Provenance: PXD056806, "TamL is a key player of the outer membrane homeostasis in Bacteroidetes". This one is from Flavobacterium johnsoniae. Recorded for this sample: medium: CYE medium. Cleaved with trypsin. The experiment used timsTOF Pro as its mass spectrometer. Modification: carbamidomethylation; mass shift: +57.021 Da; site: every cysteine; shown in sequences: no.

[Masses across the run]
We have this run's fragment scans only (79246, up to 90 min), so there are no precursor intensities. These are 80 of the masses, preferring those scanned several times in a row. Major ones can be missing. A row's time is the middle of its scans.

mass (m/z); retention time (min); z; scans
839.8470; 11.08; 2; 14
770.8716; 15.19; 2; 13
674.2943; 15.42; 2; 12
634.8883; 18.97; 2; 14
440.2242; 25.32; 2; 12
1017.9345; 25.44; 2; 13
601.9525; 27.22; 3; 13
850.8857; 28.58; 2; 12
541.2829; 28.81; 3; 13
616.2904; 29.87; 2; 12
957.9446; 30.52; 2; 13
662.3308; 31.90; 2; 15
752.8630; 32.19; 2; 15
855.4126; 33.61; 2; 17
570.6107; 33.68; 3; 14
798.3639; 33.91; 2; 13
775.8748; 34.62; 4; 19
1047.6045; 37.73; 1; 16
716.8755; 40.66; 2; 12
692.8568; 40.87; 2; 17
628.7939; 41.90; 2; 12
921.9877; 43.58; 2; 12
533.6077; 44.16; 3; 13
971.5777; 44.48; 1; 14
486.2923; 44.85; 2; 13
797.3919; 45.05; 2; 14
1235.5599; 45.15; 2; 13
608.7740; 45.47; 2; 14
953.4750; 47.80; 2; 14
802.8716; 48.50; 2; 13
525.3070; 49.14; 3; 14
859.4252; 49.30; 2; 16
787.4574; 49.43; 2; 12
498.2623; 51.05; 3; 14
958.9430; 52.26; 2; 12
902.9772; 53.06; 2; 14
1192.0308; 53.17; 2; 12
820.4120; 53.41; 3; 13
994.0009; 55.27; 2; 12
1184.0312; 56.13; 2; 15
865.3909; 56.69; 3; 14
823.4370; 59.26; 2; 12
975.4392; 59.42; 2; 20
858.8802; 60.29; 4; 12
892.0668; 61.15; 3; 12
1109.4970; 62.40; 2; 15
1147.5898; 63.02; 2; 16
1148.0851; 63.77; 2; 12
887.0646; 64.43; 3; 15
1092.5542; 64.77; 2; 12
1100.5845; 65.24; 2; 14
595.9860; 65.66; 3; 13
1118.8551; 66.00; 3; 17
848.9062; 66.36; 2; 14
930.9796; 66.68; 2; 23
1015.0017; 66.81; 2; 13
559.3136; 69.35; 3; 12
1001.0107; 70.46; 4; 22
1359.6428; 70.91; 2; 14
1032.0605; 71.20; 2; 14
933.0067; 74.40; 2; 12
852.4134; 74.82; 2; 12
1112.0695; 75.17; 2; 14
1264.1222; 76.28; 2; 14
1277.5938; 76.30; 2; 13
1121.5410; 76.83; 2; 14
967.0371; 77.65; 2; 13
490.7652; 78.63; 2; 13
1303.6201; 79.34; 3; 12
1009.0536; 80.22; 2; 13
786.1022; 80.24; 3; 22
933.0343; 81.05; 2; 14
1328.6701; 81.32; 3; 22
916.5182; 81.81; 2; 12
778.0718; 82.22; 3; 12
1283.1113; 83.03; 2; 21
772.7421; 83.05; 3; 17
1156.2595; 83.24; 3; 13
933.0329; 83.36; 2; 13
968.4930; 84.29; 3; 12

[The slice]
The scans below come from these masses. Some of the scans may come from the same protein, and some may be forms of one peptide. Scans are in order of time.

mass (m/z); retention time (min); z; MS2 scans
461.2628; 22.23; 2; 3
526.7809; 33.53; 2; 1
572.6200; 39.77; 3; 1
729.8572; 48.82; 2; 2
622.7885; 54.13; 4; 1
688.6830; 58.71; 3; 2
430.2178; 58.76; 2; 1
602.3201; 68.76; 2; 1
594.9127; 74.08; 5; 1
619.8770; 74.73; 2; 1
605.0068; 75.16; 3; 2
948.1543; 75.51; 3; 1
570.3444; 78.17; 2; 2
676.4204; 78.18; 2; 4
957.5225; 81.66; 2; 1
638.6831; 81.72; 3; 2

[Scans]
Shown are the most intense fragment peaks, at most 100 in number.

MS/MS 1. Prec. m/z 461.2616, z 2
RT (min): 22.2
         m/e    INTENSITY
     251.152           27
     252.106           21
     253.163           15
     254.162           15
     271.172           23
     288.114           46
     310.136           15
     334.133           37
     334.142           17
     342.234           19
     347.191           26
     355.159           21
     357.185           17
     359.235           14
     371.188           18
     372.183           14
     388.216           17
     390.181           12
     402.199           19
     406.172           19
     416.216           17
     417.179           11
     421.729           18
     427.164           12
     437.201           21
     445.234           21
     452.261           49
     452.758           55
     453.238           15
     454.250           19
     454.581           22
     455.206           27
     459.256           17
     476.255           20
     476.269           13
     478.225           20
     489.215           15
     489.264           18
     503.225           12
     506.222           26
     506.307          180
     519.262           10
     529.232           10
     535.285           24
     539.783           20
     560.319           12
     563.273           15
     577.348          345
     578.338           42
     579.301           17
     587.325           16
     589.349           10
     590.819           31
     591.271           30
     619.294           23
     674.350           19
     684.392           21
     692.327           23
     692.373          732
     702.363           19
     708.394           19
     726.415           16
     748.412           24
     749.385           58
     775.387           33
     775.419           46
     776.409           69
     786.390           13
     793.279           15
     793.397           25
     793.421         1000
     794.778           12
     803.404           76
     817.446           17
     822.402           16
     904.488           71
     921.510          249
Ion assignments:
359.235  y3
506.307  y4
577.348  y5
692.373  y6
793.421  y7
416.216  b4
563.273  b5
271.172  y2-NH3
560.319  y5-NH3
674.350  y6-H2O
775.419  y7-H2O
388.216  y7-H2O++
535.285  a5
452.261  precursor-H2O++
921.510  precursor
334.142  int. DAF
Rank 1: KTDAFALR, very high

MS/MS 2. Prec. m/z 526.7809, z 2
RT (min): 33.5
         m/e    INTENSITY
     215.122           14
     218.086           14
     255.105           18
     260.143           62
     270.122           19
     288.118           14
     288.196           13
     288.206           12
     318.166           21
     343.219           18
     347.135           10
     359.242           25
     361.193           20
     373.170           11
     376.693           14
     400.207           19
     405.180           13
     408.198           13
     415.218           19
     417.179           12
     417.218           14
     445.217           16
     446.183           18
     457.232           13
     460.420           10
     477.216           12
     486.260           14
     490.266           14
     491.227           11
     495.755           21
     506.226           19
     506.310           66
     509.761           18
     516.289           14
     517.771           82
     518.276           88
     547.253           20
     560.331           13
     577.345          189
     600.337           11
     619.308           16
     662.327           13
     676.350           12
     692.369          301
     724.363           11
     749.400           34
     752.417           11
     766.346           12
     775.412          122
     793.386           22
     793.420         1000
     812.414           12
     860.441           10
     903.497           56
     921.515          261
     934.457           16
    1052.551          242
Relative to scan 1, this peptide measures about 131.04 Da heavier. Recurring here: scan 1's y3, y4, y5, y6 and y7. Shifted by that mass: that scan's b4 to 547.253 (b5 here).
Ion assignments:
288.206  y2
359.242  y3
506.310  y4
577.345  y5
692.369  y6
793.420  y7
921.515  y8
260.143  b2
361.193  b3
547.253  b5
775.412  y7-H2O
903.497  y8-H2O
860.441  b8-H2O
517.771  precursor-H2O++
518.276  precursor-NH3++
1052.551  precursor
288.118  int. TDA
405.180  int. DAFA
Rank 1: MKTDAFALR, very high

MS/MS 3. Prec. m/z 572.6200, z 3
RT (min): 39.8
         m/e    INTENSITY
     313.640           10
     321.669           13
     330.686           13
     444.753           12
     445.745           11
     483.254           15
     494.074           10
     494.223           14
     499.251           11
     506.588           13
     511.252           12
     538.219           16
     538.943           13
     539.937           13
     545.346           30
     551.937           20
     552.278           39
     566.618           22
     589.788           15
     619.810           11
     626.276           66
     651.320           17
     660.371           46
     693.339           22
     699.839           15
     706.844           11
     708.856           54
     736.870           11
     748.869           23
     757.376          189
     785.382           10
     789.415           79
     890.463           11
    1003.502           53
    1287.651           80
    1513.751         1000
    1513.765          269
Ion assignments:
545.346  y4
660.371  y5
330.686  y5++
789.415  y6
1003.502  y8
1287.651  y11
708.856  y12++
1513.751  y13
757.376  y13++
785.382  b14++
699.839  y12-H2O++
748.869  y13-NH3++
566.618  precursor-H2O+++
511.252  int. PEGNI
626.276  int. PEGNID
Rank 1: TTPEGNIDVEDLREK, very high

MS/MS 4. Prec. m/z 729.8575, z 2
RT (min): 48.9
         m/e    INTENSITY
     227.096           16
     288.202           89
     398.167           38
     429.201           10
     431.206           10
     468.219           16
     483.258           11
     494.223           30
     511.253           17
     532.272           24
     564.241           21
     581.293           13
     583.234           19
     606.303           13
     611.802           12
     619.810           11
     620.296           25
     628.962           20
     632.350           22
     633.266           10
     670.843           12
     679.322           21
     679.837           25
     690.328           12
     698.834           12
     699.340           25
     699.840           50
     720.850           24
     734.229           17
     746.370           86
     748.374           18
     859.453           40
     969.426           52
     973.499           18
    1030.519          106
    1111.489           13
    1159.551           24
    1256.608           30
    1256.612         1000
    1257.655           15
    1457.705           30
Relative to scan 3, this peptide measures about 257.14 Da lighter. Shifted by that mass: scan 3's y4 to 288.202 (y2 here), y6 to 532.272 (y4 here), y8 to 746.370 (y6 here), y11 to 1030.519 (y9 here), y13 to 1256.612 (y11 here).
Ion assignments:
288.202  y2
532.272  y4
746.370  y6
859.453  y7
973.499  y8
1030.519  y9
1159.551  y10
1256.612  y11
679.322  y12++
429.201  b4
619.810  y11-H2O++
620.296  y11-NH3++
583.234  b6-NH3
720.850  precursor-H2O++
398.167  int. PEGN
511.253  int. PEGNI
Rank 1: TTPEGNIDVEDLR, very high

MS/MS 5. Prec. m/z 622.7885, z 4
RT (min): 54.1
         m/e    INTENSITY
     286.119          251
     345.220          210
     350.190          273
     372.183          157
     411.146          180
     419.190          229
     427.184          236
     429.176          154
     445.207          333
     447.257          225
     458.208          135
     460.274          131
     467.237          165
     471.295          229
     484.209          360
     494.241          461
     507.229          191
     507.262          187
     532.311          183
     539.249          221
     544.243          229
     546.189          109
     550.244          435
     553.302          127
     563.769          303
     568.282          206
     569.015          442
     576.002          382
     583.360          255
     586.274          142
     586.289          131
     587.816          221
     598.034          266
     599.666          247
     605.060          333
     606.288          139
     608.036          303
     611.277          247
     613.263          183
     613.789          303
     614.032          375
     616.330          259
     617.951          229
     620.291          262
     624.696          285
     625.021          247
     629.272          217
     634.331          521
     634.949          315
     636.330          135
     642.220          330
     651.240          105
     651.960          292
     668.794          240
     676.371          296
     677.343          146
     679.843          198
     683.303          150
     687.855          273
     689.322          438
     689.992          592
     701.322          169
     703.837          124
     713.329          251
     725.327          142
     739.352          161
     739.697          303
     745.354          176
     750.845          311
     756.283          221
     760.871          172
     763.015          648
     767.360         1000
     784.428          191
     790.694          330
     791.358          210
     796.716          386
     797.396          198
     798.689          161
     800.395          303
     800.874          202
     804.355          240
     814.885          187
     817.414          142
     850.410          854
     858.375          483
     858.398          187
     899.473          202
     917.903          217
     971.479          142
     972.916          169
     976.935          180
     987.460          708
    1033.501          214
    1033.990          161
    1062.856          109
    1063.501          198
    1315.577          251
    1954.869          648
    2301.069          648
Ion assignments:
634.331  y5
850.410  y7
987.460  y8
494.241  y8++
620.291  y10++
750.845  y12++
617.951  y15+++
976.935  y16++
689.322  y17+++
767.360  y19+++
445.207  b8++
568.282  b10++
616.330  y5-H2O
745.354  y6-H2O
611.277  y10-H2O++
668.794  y11-NH3++
791.358  y13-H2O++
917.903  y15-NH3++
Rank 1: TSSFLTHDVFNN[Deamidated]HHSESQLMR, low; or TSSFLTHDVFN[Deamidated]NHHSESQLMR, very low
Positional isomers that this scan does not fully resolve.

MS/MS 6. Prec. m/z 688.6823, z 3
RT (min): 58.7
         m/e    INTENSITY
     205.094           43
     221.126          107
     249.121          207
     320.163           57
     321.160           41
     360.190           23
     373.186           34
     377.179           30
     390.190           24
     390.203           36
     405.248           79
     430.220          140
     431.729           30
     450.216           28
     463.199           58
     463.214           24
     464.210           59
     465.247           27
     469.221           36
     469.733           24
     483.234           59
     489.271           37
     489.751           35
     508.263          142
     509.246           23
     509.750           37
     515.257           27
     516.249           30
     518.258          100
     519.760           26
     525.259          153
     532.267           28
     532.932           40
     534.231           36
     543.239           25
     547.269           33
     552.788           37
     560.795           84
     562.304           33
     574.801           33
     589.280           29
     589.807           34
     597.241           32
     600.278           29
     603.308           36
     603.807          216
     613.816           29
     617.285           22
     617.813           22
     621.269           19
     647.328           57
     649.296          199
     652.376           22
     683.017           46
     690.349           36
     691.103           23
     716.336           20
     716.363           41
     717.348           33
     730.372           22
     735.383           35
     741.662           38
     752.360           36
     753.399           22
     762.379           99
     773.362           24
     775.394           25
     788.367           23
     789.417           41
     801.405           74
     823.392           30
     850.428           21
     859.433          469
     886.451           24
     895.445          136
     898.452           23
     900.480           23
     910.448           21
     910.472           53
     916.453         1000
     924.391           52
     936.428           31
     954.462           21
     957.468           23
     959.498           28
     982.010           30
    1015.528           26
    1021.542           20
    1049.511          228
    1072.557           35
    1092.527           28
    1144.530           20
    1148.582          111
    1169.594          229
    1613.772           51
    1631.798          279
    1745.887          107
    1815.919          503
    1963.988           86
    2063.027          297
Ion assignments:
390.203  y3
489.271  y4
649.296  y5
762.379  y6
859.433  y7
430.220  y7++
916.453  y8
1015.528  y9
508.263  y9++
1072.557  y10
1169.594  y11
613.816  y12++
1631.798  y17
1815.919  y19
982.010  y20++
249.121  b2
320.163  b3
895.445  b10
1049.511  b12
525.259  b12++
1148.582  b13
574.801  b13++
603.308  b14++
373.186  y6-NH3++
898.452  y8-H2O
450.216  y8-NH3++
690.349  y15-H2O++
1613.772  y17-H2O
516.249  b12-H2O++
221.126  a2
683.017  precursor-NH3+++
Rank 1: TFAIPHGGGGPGVGPICVNEK, very high

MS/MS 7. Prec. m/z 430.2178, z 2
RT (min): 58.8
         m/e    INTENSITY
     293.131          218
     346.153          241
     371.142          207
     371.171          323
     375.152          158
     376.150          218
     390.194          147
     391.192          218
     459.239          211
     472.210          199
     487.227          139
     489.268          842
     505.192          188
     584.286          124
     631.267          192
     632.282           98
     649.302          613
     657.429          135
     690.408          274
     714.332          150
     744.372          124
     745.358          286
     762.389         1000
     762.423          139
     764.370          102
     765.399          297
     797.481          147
Relative to scan 6, the neutral mass is about 1204.60 Da lighter. Recurring here: that scan's y3, y4, y5 and y6.
Ion assignments:
390.194  y3
489.268  y4
649.302  y5
762.389  y6
371.171  b3
584.286  b5
632.282  y5-NH3
744.372  y6-H2O
745.358  y6-NH3
Rank 1: PICVNEK, high

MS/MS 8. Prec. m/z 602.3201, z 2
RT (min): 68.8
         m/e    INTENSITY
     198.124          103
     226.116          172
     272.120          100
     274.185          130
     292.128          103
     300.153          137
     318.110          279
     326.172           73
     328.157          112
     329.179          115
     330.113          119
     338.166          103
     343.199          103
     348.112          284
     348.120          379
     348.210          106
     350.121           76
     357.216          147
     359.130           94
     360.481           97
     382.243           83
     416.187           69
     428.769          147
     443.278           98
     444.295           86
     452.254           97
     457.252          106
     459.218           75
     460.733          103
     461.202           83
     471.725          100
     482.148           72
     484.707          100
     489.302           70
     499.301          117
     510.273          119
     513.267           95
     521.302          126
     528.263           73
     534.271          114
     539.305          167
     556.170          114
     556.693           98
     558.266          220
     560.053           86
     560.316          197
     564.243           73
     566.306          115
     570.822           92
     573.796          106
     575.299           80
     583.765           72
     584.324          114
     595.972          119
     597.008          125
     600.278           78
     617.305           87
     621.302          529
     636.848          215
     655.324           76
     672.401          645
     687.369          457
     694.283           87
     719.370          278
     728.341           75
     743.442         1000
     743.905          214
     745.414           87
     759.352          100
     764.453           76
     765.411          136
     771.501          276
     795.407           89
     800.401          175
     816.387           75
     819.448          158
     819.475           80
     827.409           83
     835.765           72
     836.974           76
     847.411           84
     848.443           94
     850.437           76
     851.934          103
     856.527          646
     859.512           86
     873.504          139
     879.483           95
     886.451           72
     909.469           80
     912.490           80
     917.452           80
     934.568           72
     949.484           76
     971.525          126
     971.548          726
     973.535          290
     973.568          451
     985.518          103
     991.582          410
Ion assignments:
274.185  y2
444.295  y4
672.401  y6
743.442  y7
856.527  y8
428.769  y8++
971.548  y9
348.120  b3
461.202  b4
330.113  b3-H2O
300.153  int. DLA
Rank 1: TMDLALDAVVR, very high

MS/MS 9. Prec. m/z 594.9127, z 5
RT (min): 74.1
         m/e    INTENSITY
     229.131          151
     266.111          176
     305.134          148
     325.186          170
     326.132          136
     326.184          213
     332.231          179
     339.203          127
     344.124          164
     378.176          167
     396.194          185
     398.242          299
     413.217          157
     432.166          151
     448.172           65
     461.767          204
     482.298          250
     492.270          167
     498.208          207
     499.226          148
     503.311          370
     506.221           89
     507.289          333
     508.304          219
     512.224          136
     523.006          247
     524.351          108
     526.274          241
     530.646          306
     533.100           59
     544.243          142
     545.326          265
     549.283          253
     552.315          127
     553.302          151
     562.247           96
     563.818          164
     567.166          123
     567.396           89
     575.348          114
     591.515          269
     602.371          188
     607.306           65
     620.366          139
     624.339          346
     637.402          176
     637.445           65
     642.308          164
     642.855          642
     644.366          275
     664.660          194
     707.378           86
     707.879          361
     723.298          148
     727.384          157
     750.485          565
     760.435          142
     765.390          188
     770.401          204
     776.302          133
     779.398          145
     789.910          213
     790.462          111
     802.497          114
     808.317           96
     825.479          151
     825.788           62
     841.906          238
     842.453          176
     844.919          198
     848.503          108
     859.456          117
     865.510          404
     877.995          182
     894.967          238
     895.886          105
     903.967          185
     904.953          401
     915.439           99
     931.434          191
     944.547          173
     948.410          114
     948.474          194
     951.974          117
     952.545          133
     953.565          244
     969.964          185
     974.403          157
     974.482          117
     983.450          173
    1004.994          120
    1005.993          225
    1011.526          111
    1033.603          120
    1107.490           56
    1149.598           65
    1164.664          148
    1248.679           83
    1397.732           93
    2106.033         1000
Ion assignments:
332.231  y3
952.545  y8
642.855  y11++
707.378  y12++
526.274  y13+++
1004.994  y17++
2106.033  y18
637.402  b6
750.485  b7
865.510  b8
1033.603  b10
779.398  b14++
844.919  y14-NH3++
944.547  b9-H2O
508.304  b10-H2O++
1248.679  b12-NH3
624.339  b12-H2O++
770.401  b14-H2O++
591.515  precursor-NH3^5
325.186  int. PLN
Rank 1: LKAPLNLDPAMTEYEFANHIQELGKK, high

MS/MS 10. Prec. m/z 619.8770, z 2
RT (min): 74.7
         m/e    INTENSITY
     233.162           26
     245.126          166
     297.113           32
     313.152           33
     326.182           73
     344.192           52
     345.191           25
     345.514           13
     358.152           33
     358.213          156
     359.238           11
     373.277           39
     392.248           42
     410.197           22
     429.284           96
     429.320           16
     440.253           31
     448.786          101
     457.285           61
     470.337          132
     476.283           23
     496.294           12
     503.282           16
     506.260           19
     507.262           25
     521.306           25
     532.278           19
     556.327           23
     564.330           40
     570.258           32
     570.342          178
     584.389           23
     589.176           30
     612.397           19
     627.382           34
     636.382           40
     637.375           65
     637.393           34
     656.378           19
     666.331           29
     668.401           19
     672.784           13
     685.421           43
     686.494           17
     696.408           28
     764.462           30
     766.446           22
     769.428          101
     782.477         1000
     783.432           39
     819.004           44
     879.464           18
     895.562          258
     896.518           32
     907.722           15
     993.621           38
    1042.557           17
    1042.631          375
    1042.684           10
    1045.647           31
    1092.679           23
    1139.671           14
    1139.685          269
Ion assignments:
373.277  y3
470.337  y4
685.421  y6
782.477  y7
895.562  y8
1042.631  y9
1139.685  y10
570.342  y10++
344.192  b3
457.285  b4
769.428  b7
668.401  y6-NH3
764.462  y7-H2O
326.182  b3-H2O
637.375  b6-H2O
429.284  a4
313.152  int. PTN
358.213  int. PFL
Rank 1: VPFLPTNPILK, very high

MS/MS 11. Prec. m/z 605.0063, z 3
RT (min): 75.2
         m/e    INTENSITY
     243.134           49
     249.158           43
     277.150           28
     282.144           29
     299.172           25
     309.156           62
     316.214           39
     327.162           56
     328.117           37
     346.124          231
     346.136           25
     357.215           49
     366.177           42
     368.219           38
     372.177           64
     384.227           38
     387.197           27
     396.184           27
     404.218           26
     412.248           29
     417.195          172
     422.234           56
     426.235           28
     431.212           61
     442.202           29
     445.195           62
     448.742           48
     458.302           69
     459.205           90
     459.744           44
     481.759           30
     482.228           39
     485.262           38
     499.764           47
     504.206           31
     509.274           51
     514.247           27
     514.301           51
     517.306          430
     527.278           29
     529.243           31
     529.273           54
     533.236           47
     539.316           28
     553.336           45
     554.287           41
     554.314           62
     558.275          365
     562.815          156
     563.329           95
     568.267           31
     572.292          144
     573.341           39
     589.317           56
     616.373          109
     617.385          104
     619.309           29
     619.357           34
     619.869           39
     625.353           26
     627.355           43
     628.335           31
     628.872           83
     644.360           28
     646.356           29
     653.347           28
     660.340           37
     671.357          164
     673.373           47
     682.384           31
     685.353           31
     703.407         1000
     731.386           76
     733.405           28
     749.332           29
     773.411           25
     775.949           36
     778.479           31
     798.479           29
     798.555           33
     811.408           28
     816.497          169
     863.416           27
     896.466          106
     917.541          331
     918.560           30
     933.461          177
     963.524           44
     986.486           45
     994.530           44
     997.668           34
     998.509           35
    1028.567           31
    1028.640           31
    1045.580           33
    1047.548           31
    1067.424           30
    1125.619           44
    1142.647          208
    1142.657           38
Ion assignments:
404.218  y3
517.306  y4
616.373  y5
703.407  y6
816.497  y7
917.541  y8
1045.580  y9
1142.657  y10
445.195  b4
558.275  b5
671.357  b6
896.466  b8
387.197  y3-NH3
798.479  y7-H2O
1028.567  y9-NH3
514.301  y9-H2O++
1125.619  y10-NH3
562.815  y10-H2O++
619.357  y11-H2O++
619.869  y11-NH3++
653.347  b6-H2O
417.195  a4
243.134  int. EI
309.156  int. PQT-H2O
327.162  int. PQT
346.124  int. SEE
372.177  int. EEI
459.205  int. SEEI
485.262  int. EEIL
527.278  int. PQTLS
Rank 1: VSEEILPQTLSVLQTR, very high

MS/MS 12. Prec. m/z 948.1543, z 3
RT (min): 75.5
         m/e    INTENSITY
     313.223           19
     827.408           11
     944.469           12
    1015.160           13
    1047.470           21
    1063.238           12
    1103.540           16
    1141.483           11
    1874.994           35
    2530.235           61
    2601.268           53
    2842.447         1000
Ion assignments:
1103.540  y19++
2530.235  y22
2601.268  y23
313.223  b3
944.469  b17-NH3++
2842.447  precursor
Rank 1: LKAPLNLDPAMTEYEFANHIQELGK, low

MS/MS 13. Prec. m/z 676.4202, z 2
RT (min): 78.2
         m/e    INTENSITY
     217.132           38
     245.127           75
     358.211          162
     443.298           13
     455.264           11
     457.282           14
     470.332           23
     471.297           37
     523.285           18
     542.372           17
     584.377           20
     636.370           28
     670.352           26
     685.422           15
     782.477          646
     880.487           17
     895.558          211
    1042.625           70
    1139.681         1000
Relative to scan 10, the neutral mass is about 113.09 Da heavier. Shared peaks include scan 10's y4, y6, y7, y8, y9 and y10. Shifted by that mass: scan 10's b3 to 457.282 (b4 here).
Ion assignments:
470.332  y4
584.377  y5
685.422  y6
782.477  y7
895.558  y8
1042.625  y9
1139.681  y10
457.282  b4
217.132  int. PF-CO
245.127  int. PF
358.211  int. PFL
455.264  int. PFLP
523.285  int. PTNPI
636.370  int. PTNPIL
670.352  int. PFLPTN
Rank 1: LVPFLPTNPILK, very high

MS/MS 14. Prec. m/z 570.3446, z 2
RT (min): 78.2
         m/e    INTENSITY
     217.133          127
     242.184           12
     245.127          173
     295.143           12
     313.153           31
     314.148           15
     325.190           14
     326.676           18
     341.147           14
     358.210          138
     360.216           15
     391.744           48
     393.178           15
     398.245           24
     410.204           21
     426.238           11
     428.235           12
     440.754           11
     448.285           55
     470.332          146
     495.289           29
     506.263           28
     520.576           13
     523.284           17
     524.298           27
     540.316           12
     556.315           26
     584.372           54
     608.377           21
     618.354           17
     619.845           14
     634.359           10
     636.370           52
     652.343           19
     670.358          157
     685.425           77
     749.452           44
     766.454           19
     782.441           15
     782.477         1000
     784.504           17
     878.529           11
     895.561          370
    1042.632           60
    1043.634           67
Relative to scan 10, the neutral mass is about 99.06 Da lighter. The peaks in common include scan 10's y4, y6, y7, y8 and y9. Moved by the same mass: that scan's b3 to 245.127 (b2 here), b4 to 358.210 (b3 here), b7 to 670.358 (b6 here).
Ion assignments:
470.332  y4
584.372  y5
685.425  y6
782.477  y7
391.744  y7++
895.561  y8
448.285  y8++
1042.632  y9
245.127  b2
358.210  b3
556.315  b5
670.358  b6
878.529  y8-NH3
652.343  b6-H2O
217.133  a2
313.153  int. PTN
410.204  int. PTNP
426.238  int. LPTN
636.370  int. PTNPIL
1043.634  y9 iso1
Rank 1: PFLPTNPILK, very high

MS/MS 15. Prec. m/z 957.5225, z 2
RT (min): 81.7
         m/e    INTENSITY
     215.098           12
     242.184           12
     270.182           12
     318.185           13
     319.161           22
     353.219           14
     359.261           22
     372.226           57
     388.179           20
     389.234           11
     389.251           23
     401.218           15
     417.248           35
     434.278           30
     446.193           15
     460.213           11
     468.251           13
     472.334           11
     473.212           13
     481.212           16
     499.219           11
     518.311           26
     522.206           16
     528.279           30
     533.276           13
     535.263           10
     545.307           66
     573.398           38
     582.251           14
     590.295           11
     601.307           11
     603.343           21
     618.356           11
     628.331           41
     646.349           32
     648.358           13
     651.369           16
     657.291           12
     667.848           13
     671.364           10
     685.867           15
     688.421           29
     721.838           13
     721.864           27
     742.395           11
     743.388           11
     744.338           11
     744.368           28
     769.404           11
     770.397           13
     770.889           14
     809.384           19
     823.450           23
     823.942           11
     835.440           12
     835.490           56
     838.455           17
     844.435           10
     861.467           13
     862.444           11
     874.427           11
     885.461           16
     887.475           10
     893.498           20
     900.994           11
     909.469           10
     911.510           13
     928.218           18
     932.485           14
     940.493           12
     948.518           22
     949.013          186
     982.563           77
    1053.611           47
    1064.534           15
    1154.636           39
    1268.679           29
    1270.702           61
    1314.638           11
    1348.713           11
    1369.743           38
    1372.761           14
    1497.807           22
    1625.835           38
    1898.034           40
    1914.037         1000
Ion assignments:
359.261  y3
573.398  y5
688.421  y6
835.490  y7
982.563  y8
1053.611  y9
1154.636  y10
1268.679  y11
1369.743  y12
1497.807  y13
900.994  y16++
270.182  b3
417.248  b4
545.307  b5
646.349  b6
932.485  b9
528.279  b5-NH3
742.395  b7-H2O
844.435  b8-NH3
242.184  a3
618.356  a6
948.518  precursor-H2O++
949.013  precursor-NH3++
1914.037  precursor
Rank 1: LGVFQTNTAFFDTILVK, very high

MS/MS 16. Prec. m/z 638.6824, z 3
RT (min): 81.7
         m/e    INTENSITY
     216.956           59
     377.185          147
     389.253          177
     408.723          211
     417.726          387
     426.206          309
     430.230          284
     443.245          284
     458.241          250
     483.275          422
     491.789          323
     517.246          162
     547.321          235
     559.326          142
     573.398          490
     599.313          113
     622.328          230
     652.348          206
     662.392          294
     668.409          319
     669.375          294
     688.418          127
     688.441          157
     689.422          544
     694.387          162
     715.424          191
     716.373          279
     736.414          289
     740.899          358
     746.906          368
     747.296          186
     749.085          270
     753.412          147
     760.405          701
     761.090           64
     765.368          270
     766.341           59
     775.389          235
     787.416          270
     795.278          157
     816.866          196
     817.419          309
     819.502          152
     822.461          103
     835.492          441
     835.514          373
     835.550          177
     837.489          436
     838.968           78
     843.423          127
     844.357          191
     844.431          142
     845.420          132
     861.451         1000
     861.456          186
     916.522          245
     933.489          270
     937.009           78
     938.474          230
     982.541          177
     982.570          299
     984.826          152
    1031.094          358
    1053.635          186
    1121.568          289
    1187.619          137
The same neutral mass as scan 15, at another charge and at about the same time. The peaks in common include scan 15's y5, y6, y7 and y8.
Ion assignments:
573.398  y5
688.418  y6
835.492  y7
982.570  y8
491.789  y8++
760.405  b7
861.451  b8
483.275  y8-NH3++
740.899  y13-NH3++
843.423  b8-H2O
844.431  b8-NH3
377.185  int. FQT
Rank 1: LGVFQTNTAFFDTILVK, high

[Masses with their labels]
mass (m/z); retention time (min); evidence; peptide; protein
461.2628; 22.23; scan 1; KTDAFALR; gcvP
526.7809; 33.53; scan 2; MKTDAFALR; gcvP
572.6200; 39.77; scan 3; TTPEGNIDVEDLREK; gcvP
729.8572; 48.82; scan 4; TTPEGNIDVEDLR; gcvP
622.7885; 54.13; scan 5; TSSFLTHDVFNN[Deamidated]HHSESQLMR (site uncertain); gcvP
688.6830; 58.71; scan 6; TFAIPHGGGGPGVGPICVNEK; gcvP
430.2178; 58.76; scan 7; PICVNEK; gcvP
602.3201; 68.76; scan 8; TMDLALDAVVR; ATP-dependent RNA helicase RhlE (A0A1M5P2R2)
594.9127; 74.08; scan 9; LKAPLNLDPAMTEYEFANHIQELGKK; gcvP
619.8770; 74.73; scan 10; VPFLPTNPILK; gcvP
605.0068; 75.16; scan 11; VSEEILPQTLSVLQTR; gcvP
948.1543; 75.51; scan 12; LKAPLNLDPAMTEYEFANHIQELGK (uncertain); gcvP, if the peptide is right
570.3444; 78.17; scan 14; PFLPTNPILK; gcvP
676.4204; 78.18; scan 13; LVPFLPTNPILK; gcvP
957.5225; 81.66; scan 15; LGVFQTNTAFFDTILVK; gcvP
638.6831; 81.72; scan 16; LGVFQTNTAFFDTILVK; gcvP

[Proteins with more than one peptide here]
- Scans 1, 2, 3, 4, 5, 6, 7, 9, 10, 11, 13, 14, 15 and 16: 13 peptides of Glycine dehydrogenase (decarboxylating) (gcvP, A5FMT0). These scans cover residues 1-9, 44-69, 171-186, 374-390, 462-482, 616-630 and 701-733 of its 949 residues. Scan 12 may belong here too.